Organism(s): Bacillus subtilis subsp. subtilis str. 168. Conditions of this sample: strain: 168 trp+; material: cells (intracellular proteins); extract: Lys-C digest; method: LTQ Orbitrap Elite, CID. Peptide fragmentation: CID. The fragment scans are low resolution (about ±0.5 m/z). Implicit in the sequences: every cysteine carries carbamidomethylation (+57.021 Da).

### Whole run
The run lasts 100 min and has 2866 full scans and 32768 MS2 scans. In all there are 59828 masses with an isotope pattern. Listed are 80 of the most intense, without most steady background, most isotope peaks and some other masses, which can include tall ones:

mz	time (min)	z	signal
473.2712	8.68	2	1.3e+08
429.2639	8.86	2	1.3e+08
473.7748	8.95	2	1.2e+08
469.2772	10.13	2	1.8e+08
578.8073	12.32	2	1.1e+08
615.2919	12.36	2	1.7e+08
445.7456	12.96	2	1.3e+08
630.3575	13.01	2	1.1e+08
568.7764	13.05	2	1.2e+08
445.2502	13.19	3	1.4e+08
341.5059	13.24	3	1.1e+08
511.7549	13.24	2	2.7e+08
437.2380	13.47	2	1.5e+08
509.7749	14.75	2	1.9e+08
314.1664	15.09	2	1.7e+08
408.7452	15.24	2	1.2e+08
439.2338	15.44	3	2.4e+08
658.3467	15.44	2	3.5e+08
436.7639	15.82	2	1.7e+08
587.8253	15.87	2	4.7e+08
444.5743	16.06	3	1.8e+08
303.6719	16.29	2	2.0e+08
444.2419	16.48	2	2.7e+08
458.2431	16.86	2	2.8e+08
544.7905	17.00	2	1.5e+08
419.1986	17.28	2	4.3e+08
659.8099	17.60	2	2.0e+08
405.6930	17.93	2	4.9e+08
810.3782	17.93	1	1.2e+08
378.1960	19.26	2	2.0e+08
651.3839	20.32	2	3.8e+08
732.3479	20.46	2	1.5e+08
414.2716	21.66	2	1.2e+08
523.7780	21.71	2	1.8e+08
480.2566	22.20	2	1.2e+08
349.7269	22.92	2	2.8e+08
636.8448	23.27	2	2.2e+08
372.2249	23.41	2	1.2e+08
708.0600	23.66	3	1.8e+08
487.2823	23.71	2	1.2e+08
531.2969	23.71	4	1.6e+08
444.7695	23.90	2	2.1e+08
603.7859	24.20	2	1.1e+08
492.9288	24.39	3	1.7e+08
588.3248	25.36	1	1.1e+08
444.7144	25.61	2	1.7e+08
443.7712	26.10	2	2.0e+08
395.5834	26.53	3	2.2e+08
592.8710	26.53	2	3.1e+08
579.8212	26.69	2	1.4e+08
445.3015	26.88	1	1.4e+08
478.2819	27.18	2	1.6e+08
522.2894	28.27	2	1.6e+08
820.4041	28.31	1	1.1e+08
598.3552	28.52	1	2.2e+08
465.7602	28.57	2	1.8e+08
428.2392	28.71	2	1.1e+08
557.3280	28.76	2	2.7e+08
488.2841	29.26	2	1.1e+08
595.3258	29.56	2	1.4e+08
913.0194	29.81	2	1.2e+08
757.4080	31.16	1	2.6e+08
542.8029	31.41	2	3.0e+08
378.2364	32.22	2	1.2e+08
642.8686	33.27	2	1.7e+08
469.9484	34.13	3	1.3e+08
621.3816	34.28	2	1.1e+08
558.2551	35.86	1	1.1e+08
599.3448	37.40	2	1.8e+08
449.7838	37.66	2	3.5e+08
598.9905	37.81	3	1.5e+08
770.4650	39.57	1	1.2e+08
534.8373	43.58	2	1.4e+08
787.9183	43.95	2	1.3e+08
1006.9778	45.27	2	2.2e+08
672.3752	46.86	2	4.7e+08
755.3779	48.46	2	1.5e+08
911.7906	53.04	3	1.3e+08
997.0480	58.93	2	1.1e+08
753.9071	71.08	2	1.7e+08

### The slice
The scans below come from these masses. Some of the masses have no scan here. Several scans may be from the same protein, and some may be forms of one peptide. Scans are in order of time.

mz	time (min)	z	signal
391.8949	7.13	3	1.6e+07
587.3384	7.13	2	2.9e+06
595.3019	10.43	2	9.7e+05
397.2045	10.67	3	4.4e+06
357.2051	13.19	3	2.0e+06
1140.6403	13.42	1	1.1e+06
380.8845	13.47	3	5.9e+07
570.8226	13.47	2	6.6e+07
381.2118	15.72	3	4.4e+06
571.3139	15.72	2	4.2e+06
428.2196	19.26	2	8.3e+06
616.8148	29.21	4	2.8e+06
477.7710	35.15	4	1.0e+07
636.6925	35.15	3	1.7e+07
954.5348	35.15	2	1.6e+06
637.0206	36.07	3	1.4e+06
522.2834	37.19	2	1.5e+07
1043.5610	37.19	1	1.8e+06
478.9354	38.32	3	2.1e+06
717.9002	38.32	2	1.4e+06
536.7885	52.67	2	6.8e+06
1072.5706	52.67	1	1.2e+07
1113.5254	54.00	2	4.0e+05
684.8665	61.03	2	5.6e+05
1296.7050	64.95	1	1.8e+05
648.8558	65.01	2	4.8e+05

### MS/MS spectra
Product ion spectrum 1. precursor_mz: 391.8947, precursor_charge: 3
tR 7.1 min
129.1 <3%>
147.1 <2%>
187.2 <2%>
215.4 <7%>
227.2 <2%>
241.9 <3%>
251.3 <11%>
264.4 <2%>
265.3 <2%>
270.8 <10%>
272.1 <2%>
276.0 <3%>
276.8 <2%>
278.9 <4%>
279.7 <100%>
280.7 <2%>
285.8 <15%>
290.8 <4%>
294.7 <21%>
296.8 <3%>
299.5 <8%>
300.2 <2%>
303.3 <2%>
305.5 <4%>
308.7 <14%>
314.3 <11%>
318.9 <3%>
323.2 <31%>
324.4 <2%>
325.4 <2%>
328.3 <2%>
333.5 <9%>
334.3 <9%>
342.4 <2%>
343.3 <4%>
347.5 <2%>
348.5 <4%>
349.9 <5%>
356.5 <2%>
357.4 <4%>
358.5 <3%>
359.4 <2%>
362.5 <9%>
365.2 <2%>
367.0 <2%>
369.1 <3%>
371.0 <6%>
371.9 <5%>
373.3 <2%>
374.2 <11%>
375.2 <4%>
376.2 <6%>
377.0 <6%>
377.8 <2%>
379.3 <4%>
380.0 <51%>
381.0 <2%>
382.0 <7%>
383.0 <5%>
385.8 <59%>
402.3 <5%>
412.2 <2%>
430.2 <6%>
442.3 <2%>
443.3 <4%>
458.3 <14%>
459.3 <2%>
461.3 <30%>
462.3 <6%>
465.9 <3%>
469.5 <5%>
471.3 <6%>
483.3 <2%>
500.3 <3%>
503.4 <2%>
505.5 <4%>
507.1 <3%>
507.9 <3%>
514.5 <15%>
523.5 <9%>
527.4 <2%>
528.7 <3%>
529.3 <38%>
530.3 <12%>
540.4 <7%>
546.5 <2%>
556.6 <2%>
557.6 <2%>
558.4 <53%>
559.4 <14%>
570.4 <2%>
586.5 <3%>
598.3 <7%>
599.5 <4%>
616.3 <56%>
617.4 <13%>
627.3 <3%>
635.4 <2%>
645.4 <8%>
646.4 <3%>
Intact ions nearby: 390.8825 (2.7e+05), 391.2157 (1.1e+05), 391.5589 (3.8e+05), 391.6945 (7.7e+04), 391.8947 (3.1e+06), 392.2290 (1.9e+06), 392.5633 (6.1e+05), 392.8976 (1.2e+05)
Sequence: SRTIASPSARK [99%]
Labelled peaks: 279.7 = y5++ | 616.3 = b6 | 558.4 = y5 | 529.3 = b5 | 323.2 = y6++ | 461.3 = y4 | 514.5 = b10++ | 559.4 = y5 isotope | 458.3 = b4 | 308.7 = b6++ | 617.4 = b6 isotope | 530.3 = b5 isotope | 374.2 = y3 | 314.3 = y6-H2O++ | 270.8 = y5-H2O++ | 645.4 = y6 | 462.3 = y4 isotope | 646.4 = y6 isotope | 147.1 = y1 | 303.3 = y2 | 459.3 = b4 isotope

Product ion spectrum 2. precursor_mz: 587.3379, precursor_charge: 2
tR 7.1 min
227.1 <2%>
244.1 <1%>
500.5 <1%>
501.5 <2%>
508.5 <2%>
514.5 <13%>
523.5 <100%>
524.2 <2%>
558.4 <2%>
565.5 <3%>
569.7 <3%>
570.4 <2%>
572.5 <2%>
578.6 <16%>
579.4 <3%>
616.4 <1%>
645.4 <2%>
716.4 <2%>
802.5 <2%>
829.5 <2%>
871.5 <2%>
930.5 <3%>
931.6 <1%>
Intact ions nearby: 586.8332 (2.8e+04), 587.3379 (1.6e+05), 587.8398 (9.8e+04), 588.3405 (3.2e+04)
Sequence: SRTIASPSARK [99%]
Labelled peaks: 578.6 = parent-H2O++ | 514.5 = b10++ | 930.5 = y9 | 716.4 = y7 | 871.5 = b9 | 227.1 = b2-NH3 | 616.4 = b6 | 931.6 = y9 isotope | 244.1 = b2

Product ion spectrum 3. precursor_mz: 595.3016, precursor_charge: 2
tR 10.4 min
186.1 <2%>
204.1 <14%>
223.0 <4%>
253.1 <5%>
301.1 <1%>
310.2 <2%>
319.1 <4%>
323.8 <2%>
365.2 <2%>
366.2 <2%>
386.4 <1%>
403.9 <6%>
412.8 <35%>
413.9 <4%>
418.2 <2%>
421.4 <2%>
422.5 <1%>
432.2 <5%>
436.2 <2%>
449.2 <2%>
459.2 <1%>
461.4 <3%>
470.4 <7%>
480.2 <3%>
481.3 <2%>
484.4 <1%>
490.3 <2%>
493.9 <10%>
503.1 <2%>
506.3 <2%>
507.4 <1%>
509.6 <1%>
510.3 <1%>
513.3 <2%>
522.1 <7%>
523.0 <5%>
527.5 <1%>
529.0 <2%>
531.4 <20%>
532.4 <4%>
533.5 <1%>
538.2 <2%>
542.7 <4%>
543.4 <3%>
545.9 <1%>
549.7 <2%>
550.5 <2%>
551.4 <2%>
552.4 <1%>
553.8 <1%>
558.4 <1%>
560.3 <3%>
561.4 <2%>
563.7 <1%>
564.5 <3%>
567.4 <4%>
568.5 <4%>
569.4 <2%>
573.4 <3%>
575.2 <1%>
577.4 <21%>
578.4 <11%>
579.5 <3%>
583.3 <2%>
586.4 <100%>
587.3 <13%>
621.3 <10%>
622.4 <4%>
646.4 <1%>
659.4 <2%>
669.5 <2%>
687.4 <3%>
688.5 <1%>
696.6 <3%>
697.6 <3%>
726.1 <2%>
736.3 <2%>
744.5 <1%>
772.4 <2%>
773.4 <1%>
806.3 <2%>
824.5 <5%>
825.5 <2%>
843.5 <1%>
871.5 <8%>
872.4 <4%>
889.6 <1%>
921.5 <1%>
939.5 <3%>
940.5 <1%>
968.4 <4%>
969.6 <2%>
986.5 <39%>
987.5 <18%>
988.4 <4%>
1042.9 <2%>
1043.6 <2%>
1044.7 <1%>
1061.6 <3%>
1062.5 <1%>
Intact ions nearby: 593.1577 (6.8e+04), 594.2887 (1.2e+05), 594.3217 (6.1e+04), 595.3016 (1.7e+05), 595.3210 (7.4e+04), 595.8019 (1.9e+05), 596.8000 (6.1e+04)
Sequence: SYDHRIVDGK [99%]
Labelled peaks: 586.4 = parent-H2O++ | 986.5 = b8 | 412.8 = y7++ | 531.4 = y5 | 987.5 = b8 isotope | 204.1 = y2 | 493.9 = b8++ | 871.5 = b7 | 824.5 = y7 | 319.1 = y3 | 223.0 = a2 | 872.4 = b7 isotope | 968.4 = b8-H2O | 532.4 = y5 isotope | 687.4 = y6 | 939.5 = y8 | 186.1 = y2-H2O | 825.5 = y7 isotope | 366.2 = b3 | 513.3 = y5-H2O | 659.4 = b5 | 688.5 = y6 isotope | 940.5 = y8 isotope

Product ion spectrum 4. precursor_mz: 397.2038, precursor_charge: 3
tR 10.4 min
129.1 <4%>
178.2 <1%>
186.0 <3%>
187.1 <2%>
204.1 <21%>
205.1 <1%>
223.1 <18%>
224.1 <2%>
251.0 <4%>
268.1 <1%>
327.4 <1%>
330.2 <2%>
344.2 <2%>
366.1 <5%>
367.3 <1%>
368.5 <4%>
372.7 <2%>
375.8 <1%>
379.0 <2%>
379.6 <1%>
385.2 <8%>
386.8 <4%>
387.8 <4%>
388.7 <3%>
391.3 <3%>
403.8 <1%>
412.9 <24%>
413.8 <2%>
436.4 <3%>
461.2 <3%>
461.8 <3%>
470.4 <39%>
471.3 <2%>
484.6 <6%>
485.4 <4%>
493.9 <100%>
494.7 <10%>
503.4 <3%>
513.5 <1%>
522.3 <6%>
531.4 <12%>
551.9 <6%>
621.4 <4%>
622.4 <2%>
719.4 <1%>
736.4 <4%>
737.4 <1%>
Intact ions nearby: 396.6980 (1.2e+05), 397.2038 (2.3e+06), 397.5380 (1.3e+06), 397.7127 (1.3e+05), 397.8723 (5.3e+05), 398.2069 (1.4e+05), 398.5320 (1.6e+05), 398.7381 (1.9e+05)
Same neutral mass as scan 3, at another charge and at about the same time. The peaks in common include scan 3's b3, b8++, y2, y5 and y7++.
Sequence: SYDHRIVDGK [99%]
Labelled peaks: 493.9 = b8++ | 470.4 = y8++ | 412.9 = y7++ | 204.1 = y2 | 223.1 = a2 | 531.4 = y5 | 522.3 = b9++ | 551.9 = y9++ | 366.1 = b3 | 386.8 = b6++ | 129.1 = y1-H2O | 251.0 = b2 | 186.0 = y2-H2O | 436.4 = b7++ | 344.2 = y6++ | 367.3 = b3 isotope

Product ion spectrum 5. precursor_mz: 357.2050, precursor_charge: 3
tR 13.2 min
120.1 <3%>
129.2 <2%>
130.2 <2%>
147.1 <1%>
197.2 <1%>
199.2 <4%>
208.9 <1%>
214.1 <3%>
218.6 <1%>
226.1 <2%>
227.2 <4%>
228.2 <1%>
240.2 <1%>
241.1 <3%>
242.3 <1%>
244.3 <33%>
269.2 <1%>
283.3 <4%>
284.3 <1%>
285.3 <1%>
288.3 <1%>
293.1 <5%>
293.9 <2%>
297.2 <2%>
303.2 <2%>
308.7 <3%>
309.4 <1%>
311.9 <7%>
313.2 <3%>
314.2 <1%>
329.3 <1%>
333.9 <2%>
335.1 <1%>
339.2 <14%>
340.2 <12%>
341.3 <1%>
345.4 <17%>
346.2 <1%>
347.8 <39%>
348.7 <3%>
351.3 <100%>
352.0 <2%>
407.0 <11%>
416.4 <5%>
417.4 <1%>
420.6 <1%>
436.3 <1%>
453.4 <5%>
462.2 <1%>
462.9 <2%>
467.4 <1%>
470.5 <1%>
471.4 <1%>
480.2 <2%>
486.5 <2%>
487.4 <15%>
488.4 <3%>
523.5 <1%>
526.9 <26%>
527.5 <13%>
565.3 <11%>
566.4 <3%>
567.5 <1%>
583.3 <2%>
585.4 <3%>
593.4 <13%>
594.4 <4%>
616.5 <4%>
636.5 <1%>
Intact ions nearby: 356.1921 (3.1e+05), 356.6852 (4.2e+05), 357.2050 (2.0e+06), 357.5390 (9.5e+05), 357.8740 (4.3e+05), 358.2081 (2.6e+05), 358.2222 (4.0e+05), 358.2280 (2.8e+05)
Sequence: QEVPEAIRK [99%]
Labelled peaks: 351.3 = parent-H2O+++ | 244.3 = y4++ | 487.4 = y4 | 339.2 = b3-H2O | 407.0 = y7++ | 565.3 = b5-H2O | 416.4 = y3 | 616.5 = y5 | 488.4 = y4 isotope | 566.4 = b5-H2O isotope | 241.1 = b2-NH3 | 129.2 = y1-H2O | 417.4 = y3 isotope

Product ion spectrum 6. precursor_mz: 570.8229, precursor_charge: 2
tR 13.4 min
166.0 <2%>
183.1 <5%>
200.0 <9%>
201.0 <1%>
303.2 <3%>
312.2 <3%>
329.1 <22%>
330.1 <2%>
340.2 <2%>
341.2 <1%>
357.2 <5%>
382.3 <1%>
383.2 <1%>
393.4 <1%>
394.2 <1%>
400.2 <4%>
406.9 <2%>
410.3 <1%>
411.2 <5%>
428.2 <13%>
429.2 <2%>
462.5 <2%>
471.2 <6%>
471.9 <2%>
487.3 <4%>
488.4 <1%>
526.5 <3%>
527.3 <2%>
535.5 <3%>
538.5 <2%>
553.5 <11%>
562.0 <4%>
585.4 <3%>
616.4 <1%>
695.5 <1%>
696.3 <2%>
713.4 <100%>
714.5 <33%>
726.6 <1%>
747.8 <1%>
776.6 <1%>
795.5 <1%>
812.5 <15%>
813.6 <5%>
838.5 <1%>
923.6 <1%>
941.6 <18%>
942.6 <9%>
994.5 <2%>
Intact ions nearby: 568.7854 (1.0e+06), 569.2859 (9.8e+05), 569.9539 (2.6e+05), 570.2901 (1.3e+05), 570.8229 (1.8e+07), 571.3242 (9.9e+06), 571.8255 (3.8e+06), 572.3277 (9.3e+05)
Sequence: AQEVPEAIRK [99%]
Labelled peaks: 713.4 = y6 | 714.5 = y6 isotope | 329.1 = b3 | 941.6 = y8 | 812.5 = y7 | 428.2 = b4 | 200.0 = b2 | 942.6 = y8 isotope | 471.2 = y8++ | 183.1 = b2-NH3 | 813.6 = y7 isotope | 411.2 = b4-NH3 | 357.2 = y6++ | 487.3 = y4 | 400.2 = a4 | 562.0 = parent-H2O++ | 303.2 = y2 | 312.2 = b3-NH3 | 535.5 = y9++ | 462.5 = y8-H2O++ | 429.2 = b4 isotope | 488.4 = y4 isotope

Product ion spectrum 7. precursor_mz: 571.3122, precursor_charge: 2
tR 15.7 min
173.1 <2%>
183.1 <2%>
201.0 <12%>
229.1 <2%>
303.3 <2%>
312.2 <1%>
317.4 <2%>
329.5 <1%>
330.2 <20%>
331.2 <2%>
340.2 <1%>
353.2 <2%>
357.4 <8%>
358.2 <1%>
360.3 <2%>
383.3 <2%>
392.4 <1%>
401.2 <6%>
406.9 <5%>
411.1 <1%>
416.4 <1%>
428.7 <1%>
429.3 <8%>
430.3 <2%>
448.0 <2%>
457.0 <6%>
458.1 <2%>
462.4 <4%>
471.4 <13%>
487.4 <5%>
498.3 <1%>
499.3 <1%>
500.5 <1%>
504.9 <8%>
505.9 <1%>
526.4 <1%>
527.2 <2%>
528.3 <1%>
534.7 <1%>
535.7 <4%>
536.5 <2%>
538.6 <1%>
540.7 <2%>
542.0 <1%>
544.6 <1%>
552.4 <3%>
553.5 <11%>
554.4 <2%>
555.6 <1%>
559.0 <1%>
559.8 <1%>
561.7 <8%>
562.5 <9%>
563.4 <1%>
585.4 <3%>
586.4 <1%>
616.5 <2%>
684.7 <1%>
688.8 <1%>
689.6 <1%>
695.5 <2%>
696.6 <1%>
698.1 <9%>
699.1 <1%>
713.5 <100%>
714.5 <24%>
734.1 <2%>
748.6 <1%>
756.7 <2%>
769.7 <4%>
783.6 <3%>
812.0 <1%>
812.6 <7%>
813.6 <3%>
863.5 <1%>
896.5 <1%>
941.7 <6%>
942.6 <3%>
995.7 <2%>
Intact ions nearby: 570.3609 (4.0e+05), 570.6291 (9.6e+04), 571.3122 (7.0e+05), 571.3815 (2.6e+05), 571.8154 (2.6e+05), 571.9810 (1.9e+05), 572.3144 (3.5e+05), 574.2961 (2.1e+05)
Against scan 6, the neutral mass is about 0.98 Da heavier. The peaks in common include that scan's y4, y6, y6++, y7, y8 and y8++.
Sequence: AQ(deam)EVPEAIRK [98%]
Labelled peaks: 713.5 = y6 | 714.5 = y6 isotope | 330.2 = b3 | 471.4 = y8++ | 201.0 = b2 | 562.5 = parent-H2O++ | 429.3 = b4 | 357.4 = y6++ | 812.6 = y7 | 401.2 = a4 | 941.7 = y8 | 406.9 = y7++ | 487.4 = y4 | 942.6 = y8 isotope | 813.6 = y7 isotope | 995.7 = b9 | 173.1 = a2 | 616.5 = y5 | 695.5 = y6-H2O | 430.3 = b4 isotope | 696.6 = y6-H2O isotope

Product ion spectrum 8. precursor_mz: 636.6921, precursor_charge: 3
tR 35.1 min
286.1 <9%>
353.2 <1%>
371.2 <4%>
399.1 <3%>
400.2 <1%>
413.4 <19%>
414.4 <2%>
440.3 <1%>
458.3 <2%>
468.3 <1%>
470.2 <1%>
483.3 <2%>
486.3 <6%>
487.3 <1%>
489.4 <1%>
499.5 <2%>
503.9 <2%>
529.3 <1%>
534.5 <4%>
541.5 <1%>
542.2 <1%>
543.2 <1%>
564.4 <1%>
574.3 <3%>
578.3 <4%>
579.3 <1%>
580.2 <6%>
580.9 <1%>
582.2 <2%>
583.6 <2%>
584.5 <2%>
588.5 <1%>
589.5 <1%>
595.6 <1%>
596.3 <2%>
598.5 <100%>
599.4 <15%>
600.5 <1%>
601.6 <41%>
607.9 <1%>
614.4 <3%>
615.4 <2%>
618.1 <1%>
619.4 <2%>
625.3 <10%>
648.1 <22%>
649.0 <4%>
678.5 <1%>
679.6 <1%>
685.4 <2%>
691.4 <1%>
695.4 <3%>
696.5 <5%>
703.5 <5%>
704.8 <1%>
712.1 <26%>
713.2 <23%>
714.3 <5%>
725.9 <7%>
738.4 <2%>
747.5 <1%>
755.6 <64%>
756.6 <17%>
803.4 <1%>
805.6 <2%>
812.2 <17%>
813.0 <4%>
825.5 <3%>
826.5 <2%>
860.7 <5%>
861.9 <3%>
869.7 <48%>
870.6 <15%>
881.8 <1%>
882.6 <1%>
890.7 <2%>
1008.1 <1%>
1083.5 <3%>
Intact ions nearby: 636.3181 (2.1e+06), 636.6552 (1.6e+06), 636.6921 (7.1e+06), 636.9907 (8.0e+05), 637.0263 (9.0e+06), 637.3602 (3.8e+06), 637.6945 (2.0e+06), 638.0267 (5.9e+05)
Sequence: GIDLSQVPTGDPLGRVRK [99%]
Labelled peaks: 598.5 = y11++ | 755.6 = y14++ | 869.7 = y16++ | 712.1 = y13++ | 648.1 = y12++ | 413.4 = y7++ | 812.2 = y15++ | 286.1 = b3 | 486.3 = b5 | 696.5 = b7-NH3 | 371.2 = a4 | 399.1 = b4 | 695.4 = b7-H2O | 825.5 = y7 | 614.4 = b6 | 1083.5 = b11 | 487.3 = b5 isotope | 400.2 = b4 isotope

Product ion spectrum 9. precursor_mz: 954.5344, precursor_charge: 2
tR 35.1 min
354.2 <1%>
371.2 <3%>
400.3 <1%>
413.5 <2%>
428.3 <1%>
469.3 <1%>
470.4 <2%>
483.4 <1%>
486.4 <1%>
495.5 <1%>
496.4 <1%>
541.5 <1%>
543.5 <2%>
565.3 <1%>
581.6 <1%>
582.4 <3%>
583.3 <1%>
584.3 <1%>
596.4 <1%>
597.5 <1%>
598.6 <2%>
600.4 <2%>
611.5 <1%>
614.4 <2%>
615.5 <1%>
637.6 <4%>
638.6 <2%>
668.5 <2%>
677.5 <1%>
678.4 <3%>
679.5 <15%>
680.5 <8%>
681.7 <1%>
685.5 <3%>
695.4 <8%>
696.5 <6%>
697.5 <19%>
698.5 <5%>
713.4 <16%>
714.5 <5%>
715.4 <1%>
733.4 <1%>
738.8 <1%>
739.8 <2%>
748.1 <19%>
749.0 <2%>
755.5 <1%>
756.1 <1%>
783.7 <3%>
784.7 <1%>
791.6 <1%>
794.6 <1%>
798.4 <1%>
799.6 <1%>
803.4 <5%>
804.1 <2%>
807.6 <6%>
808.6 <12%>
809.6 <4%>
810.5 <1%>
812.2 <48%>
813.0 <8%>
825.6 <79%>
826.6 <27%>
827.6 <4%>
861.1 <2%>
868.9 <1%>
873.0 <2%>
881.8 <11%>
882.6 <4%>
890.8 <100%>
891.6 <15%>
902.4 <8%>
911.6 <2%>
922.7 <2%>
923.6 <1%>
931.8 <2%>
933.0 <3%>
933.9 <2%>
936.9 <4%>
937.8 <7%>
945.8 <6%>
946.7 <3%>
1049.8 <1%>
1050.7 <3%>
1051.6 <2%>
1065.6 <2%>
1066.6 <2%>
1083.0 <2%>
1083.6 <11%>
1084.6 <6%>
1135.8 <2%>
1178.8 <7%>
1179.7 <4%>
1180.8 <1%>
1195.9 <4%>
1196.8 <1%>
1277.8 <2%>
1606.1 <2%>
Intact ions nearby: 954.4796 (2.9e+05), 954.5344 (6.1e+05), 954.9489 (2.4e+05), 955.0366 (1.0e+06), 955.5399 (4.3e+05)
The same neutral mass as scan 8, at another charge and at about the same time. The peaks in common include scan 8's b11, y7 and y15++.
Sequence: GIDLSQVPTGDPLGRVRK [99%]
Labelled peaks: 825.6 = y7 | 812.2 = y15++ | 826.6 = y7 isotope | 713.4 = b7 | 808.6 = y7-NH3 | 881.8 = b17++ | 1083.6 = b11 | 695.4 = b7-H2O | 1178.8 = y11-NH3 | 1084.6 = b11 isotope | 807.6 = y7-H2O | 945.8 = parent-H2O++ | 714.5 = b7 isotope | 1195.9 = y11 | 1179.7 = y11-NH3 isotope | 809.6 = y7-NH3 isotope | 371.2 = a4 | 685.5 = a7 | 1066.6 = b11-NH3 | 1196.8 = y11 isotope

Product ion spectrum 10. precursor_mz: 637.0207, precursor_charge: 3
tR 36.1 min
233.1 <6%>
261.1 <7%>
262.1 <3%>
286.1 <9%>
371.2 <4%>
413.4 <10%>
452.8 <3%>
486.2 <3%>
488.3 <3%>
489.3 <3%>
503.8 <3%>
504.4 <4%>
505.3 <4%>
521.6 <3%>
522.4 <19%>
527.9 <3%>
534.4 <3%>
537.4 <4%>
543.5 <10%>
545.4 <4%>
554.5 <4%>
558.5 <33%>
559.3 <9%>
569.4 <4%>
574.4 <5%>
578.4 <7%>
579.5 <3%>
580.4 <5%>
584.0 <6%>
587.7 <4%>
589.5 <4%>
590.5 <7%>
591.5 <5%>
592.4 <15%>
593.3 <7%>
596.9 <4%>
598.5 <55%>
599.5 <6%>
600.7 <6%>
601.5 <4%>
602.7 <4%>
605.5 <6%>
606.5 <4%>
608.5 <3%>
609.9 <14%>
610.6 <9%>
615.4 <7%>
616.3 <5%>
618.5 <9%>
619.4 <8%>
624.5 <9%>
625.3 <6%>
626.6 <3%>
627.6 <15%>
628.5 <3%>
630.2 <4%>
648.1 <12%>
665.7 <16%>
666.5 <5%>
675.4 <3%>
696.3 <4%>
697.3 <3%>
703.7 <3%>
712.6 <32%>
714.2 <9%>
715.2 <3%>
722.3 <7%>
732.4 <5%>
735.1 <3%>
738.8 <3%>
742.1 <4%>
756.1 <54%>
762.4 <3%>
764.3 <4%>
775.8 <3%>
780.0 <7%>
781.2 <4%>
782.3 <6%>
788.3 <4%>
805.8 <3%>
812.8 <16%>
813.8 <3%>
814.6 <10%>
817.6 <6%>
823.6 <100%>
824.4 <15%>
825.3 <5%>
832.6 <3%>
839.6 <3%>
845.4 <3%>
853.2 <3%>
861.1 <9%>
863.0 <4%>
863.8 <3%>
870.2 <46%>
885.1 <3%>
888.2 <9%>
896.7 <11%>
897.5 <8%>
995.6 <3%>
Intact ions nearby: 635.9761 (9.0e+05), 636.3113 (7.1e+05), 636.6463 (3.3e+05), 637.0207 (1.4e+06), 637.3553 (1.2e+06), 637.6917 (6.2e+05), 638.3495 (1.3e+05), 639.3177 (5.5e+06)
Against scan 8, the neutral mass is about 0.99 Da heavier. Recurring here: scan 8's b3, b5, y7++, y11++ and y14++.
Sequence: GIDLSQ(deam)VPTGDPLGRVRK [90%]
Labelled peaks: 598.5 = y11++ | 756.1 = y14++ | 870.2 = y16++ | 558.5 = y4 | 712.6 = y13++ | 812.8 = y15++ | 648.1 = y12++ or b13++ | 413.4 = y7++ | 714.2 = b7 | 559.3 = y4 isotope | 286.1 = b3 | 861.1 = y16-H2O++ | 486.2 = b5 | 715.2 = b7 isotope

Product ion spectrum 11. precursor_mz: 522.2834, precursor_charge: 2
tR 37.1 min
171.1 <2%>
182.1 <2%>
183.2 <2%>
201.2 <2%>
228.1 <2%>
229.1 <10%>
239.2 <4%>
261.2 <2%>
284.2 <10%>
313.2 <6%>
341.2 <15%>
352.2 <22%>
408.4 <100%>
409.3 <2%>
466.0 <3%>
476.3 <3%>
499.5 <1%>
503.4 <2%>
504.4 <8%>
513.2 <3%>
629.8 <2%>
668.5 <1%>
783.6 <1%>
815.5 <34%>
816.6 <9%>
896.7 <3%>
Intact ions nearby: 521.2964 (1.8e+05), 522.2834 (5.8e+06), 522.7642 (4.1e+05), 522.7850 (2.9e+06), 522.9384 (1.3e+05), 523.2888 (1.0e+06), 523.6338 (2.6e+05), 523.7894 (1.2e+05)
Sequence: IDPSKLELE [99%]
Labelled peaks: 408.4 = y7++ | 815.5 = y7 | 229.1 = b2 | 816.6 = y7 isotope | 466.0 = y8++ | 896.7 = b8 | 261.2 = y2 | 201.2 = a2

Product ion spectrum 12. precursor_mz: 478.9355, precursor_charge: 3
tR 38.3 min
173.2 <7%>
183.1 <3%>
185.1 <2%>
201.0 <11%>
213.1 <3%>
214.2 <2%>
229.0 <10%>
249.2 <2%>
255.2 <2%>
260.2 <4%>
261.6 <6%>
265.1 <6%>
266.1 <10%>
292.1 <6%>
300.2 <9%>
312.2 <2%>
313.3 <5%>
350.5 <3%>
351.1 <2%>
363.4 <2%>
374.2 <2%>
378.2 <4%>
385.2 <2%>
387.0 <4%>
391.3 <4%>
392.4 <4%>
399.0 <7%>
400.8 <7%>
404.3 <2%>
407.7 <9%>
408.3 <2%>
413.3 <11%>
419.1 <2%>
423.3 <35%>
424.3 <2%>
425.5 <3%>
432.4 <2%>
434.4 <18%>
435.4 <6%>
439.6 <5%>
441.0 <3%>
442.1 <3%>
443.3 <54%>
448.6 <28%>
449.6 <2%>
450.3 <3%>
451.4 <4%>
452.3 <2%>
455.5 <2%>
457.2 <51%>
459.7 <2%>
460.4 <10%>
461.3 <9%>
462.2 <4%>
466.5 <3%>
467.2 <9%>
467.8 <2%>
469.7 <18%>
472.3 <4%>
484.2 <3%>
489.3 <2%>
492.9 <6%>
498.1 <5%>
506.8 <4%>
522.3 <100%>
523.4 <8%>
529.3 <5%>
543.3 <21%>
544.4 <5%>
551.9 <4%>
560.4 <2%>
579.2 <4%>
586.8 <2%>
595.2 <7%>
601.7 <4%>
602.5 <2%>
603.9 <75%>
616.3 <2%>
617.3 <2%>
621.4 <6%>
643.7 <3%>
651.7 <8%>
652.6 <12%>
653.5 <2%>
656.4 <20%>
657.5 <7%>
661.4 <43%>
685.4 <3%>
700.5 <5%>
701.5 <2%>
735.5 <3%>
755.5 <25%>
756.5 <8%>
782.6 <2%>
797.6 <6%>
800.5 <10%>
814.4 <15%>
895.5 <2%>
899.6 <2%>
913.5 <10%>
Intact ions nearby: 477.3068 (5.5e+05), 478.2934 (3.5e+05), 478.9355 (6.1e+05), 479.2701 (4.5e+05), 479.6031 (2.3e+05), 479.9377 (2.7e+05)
Sequence: LDKLETNVDFLK [90%]
Labelled peaks: 522.3 = y4 | 603.9 = y10++ | 457.2 = b8++ | 661.4 = y11++ | 814.4 = b7 | 913.5 = b8 | 300.2 = b5++ | 407.7 = b7++ | 523.4 = y4 isotope | 621.4 = y5 | 700.5 = b6 | 260.2 = y2 | 735.5 = y6 | 701.5 = b6 isotope

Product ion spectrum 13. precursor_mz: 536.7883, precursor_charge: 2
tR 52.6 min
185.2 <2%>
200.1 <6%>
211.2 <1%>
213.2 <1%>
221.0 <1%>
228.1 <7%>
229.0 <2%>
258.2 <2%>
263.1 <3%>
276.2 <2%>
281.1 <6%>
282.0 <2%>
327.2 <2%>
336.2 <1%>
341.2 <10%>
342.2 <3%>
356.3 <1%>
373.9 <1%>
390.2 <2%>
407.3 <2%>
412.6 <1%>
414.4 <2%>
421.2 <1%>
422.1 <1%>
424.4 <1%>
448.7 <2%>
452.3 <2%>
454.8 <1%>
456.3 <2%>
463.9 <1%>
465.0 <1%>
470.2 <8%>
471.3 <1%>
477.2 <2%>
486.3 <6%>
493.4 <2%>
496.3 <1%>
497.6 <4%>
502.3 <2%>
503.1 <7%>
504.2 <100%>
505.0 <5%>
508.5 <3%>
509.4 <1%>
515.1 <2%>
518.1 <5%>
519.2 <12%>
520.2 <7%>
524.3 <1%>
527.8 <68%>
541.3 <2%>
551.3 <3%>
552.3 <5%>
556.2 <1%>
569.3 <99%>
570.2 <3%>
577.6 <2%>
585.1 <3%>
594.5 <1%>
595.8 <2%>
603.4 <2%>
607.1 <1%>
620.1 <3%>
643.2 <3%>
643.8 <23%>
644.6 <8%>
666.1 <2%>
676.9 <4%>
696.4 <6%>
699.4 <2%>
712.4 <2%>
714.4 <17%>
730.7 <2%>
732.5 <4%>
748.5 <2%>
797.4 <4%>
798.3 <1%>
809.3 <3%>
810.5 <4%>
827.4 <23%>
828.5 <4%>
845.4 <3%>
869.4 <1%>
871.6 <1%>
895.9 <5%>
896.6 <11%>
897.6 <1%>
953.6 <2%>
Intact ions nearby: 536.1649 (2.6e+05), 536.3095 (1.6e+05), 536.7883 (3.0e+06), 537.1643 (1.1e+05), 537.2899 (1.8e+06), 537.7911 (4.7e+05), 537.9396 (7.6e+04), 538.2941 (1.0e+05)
Sequence: NLIEVPMVGT [99%]
Labelled peaks: 504.2 = y5 | 569.3 = b5 | 527.8 = parent-H2O++ | 827.4 = y8-H2O | 714.4 = y7-H2O | 896.6 = b8 | 341.2 = b3 | 470.2 = b4 | 228.1 = b2 | 200.1 = a2 | 552.3 = b5-NH3 | 505.0 = y5 isotope | 797.4 = b7 | 828.5 = y8-H2O isotope | 551.3 = b5-H2O | 845.4 = y8 | 570.2 = b5 isotope | 541.3 = a5 | 603.4 = y6 | 897.6 = b8 isotope | 798.3 = b7 isotope | 471.3 = b4 isotope

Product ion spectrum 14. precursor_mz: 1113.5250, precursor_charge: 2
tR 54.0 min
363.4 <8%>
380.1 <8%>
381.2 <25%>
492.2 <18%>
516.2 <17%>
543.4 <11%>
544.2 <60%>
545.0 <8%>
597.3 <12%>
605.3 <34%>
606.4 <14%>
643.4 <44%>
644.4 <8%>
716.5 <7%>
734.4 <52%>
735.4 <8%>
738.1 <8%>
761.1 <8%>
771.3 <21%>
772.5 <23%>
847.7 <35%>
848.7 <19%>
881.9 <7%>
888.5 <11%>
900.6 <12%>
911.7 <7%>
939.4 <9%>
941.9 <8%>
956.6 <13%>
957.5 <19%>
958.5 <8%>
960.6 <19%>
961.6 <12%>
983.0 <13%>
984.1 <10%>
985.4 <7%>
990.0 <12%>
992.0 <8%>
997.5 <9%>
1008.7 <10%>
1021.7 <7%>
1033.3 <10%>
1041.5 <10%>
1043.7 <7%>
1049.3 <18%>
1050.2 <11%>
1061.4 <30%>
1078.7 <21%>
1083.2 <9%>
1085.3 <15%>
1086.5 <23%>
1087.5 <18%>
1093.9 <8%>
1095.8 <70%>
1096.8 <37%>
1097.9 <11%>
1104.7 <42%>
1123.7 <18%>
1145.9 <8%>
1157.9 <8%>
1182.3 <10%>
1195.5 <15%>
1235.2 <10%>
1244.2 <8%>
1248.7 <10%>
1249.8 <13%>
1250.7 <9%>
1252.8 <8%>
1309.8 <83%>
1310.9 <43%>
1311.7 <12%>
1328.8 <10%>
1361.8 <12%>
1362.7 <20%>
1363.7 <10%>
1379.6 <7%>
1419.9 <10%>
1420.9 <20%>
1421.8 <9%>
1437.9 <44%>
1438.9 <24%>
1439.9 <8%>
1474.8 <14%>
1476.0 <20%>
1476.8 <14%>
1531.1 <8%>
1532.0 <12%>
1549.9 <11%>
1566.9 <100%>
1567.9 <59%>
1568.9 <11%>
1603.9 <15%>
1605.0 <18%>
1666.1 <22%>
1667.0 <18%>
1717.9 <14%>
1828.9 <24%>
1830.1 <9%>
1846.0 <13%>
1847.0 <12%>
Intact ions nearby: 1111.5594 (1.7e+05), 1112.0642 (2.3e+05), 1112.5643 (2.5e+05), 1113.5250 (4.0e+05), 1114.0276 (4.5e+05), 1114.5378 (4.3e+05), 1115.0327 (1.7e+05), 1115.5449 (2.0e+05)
Sequence: QPGDYVEQGEYLLELETDK [99%]
Labelled peaks: 1566.9 = y13 | 1309.8 = y11 | 544.2 = b5-NH3 | 1567.9 = y13 isotope | 734.4 = y6 | 643.4 = b6-NH3 | 1437.9 = y12 | 1310.9 = y11 isotope | 1104.7 = parent-H2O++ | 847.7 = y7 | 605.3 = y5 | 381.2 = b4-NH3 | 1438.9 = y12 isotope | 1828.9 = y15 | 772.5 = b7-NH3 | 1086.5 = b10-NH3 | 1666.1 = y14 | 771.3 = b7-H2O | 1362.7 = b12-NH3 | 1420.9 = y12-NH3 | 957.5 = b9-NH3 | 960.6 = y8 | 848.7 = y7 isotope | 1667.0 = y14 isotope | 1087.5 = b10-NH3 isotope | 1123.7 = y9 | 492.2 = y4 | 1603.9 = b14-H2O | 606.4 = y5 isotope | 1717.9 = b15-NH3 | 1474.8 = b13-H2O | 956.6 = b9-H2O | 1846.0 = b16-H2O | 900.6 = b8-NH3 | 1847.0 = b16-H2O isotope | 961.6 = y8 isotope | 1361.8 = b12-H2O | 543.4 = b5-H2O | 1549.9 = y13-NH3 | 1419.9 = y12-H2O | 1363.7 = b12-NH3 isotope | 1248.7 = b11-H2O | 1830.1 = y15 isotope | 1421.8 = y12-NH3 isotope | 958.5 = b9-NH3 isotope | 735.4 = y6 isotope | 644.4 = b6-NH3 isotope | 1252.8 = y10 | 363.4 = y3 | 1379.6 = b12 | 716.5 = y6-H2O

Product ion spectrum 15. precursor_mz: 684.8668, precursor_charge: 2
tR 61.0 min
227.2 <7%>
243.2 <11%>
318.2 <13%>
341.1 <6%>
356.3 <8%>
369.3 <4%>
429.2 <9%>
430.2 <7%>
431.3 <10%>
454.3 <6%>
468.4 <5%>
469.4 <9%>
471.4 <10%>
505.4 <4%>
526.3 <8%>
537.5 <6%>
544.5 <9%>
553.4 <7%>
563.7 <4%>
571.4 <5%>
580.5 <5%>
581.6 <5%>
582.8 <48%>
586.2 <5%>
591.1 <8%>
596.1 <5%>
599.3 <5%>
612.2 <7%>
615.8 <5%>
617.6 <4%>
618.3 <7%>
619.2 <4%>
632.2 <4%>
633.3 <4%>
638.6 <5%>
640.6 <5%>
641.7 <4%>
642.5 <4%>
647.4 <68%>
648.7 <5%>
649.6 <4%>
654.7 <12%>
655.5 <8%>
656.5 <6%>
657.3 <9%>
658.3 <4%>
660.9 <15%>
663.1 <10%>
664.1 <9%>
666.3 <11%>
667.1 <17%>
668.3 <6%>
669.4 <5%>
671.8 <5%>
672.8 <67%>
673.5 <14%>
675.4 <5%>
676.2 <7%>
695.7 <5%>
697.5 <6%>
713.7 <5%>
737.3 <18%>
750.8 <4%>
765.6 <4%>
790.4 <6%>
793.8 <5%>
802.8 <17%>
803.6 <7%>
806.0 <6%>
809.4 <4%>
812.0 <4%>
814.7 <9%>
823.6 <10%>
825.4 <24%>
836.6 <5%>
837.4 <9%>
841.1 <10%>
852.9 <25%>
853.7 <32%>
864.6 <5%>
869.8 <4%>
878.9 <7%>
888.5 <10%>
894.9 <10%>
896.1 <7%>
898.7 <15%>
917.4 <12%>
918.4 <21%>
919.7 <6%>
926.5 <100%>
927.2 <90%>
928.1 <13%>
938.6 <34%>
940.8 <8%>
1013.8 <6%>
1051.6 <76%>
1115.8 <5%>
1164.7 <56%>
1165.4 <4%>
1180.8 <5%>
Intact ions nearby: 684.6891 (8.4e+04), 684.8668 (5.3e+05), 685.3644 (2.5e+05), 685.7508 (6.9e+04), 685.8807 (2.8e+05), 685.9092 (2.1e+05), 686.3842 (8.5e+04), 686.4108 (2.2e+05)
Sequence: LLEDPEQLLLEG [99%]
Labelled peaks: 1051.6 = b9 | 1164.7 = b10 | 938.6 = b8 | 825.4 = b7 | 318.2 = y3 | 431.3 = y4 | 471.4 = b4 | 544.5 = y5 | 526.3 = y5-H2O | 356.3 = b3 | 227.2 = b2 | 697.5 = b6

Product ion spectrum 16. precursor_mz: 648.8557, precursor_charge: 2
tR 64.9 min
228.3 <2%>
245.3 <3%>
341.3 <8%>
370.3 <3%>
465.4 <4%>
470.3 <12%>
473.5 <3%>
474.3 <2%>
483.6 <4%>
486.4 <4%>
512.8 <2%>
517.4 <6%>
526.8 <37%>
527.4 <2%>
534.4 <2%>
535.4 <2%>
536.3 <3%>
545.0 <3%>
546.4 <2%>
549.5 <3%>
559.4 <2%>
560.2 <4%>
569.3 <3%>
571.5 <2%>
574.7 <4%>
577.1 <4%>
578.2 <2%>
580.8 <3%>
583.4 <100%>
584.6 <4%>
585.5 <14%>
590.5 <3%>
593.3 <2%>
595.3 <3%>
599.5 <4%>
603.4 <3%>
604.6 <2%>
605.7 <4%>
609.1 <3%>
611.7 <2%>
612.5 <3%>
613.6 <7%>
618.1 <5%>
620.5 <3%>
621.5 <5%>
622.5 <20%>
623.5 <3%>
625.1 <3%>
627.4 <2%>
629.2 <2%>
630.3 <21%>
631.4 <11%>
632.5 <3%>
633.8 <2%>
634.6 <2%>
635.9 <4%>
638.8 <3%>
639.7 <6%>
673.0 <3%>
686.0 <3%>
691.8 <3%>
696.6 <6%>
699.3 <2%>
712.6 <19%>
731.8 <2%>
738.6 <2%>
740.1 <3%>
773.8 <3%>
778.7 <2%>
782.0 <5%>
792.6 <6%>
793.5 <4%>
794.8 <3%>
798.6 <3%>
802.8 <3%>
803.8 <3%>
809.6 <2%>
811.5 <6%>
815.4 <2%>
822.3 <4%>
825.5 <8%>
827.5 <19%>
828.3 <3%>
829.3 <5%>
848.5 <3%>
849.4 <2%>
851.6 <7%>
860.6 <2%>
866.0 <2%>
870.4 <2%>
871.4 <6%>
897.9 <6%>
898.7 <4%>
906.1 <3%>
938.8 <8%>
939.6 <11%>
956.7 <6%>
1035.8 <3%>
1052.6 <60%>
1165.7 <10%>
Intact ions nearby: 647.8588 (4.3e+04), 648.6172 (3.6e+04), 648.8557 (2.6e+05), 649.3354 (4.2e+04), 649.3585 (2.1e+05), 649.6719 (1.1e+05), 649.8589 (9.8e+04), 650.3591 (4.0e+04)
Sequence: NLLEDPEQLLL [99%]
Labelled peaks: 1052.6 = b9 | 712.6 = y6 | 827.5 = y7 | 585.5 = b5 | 470.3 = b4 | 939.6 = b8 | 1165.7 = b10 | 341.3 = b3 | 811.5 = b7 | 956.7 = y8 | 486.4 = y4 | 828.3 = y7 isotope | 245.3 = y2 | 228.3 = b2

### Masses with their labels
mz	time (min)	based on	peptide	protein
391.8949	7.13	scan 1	SRTIASPSARK	odhB
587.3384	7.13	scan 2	SRTIASPSARK	odhB
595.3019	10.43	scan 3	SYDHRIVDGK	odhB
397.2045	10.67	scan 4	SYDHRIVDGK	odhB
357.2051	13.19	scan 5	QEVPEAIRK	rpsE
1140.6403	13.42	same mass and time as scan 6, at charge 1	AQEVPEAIRK	rpsE
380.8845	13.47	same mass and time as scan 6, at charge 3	AQEVPEAIRK	rpsE
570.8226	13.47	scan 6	AQEVPEAIRK	rpsE
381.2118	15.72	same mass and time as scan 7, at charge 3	AQ(deam)EVPEAIRK	rpsE
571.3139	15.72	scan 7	AQ(deam)EVPEAIRK	rpsE
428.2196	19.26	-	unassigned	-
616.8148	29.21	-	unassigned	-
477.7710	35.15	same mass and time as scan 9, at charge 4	GIDLSQVPTGDPLGRVRK	odhB
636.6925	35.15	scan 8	GIDLSQVPTGDPLGRVRK	odhB
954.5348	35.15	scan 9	GIDLSQVPTGDPLGRVRK	odhB
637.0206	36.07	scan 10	GIDLSQ(deam)VPTGDPLGRVRK	odhB
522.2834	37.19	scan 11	IDPSKLELE	rpsE
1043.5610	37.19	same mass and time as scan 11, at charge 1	IDPSKLELE	rpsE
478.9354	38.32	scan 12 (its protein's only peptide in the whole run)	LDKLETNVDFLK	Phage protein (A0AAP1E177) (rests on one peptide)
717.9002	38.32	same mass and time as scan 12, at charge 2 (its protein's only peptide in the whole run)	LDKLETNVDFLK	Phage protein (A0AAP1E177) (rests on one peptide)
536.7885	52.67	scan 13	NLIEVPMVGT	rpsE
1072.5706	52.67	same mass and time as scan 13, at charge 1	NLIEVPMVGT	rpsE
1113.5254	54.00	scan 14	QPGDYVEQGEYLLELETDK	odhB
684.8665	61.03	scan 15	LLEDPEQLLLEG	odhB
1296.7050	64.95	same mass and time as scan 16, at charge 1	NLLEDPEQLLL	odhB
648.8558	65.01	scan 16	NLLEDPEQLLL	odhB

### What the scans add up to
- Scans 1, 2, 3, 4, 8, 9, 10, 14, 15 and 16: 6 peptides of Dihydrolipoyllysine-residue succinyltransferase component of 2-oxoglutarate dehydrogenase complex (odhB, P16263). These scans cover residues 24-42, 120-130, 136-153, 385-394 and 405-417 of its 417 residues.
- Scans 5, 6, 7, 11 and 13: 4 peptides of Small ribosomal subunit protein uS5 (rpsE, P21467). These scans cover residues 4-12, 53-62 and 70-79 of its 166 residues.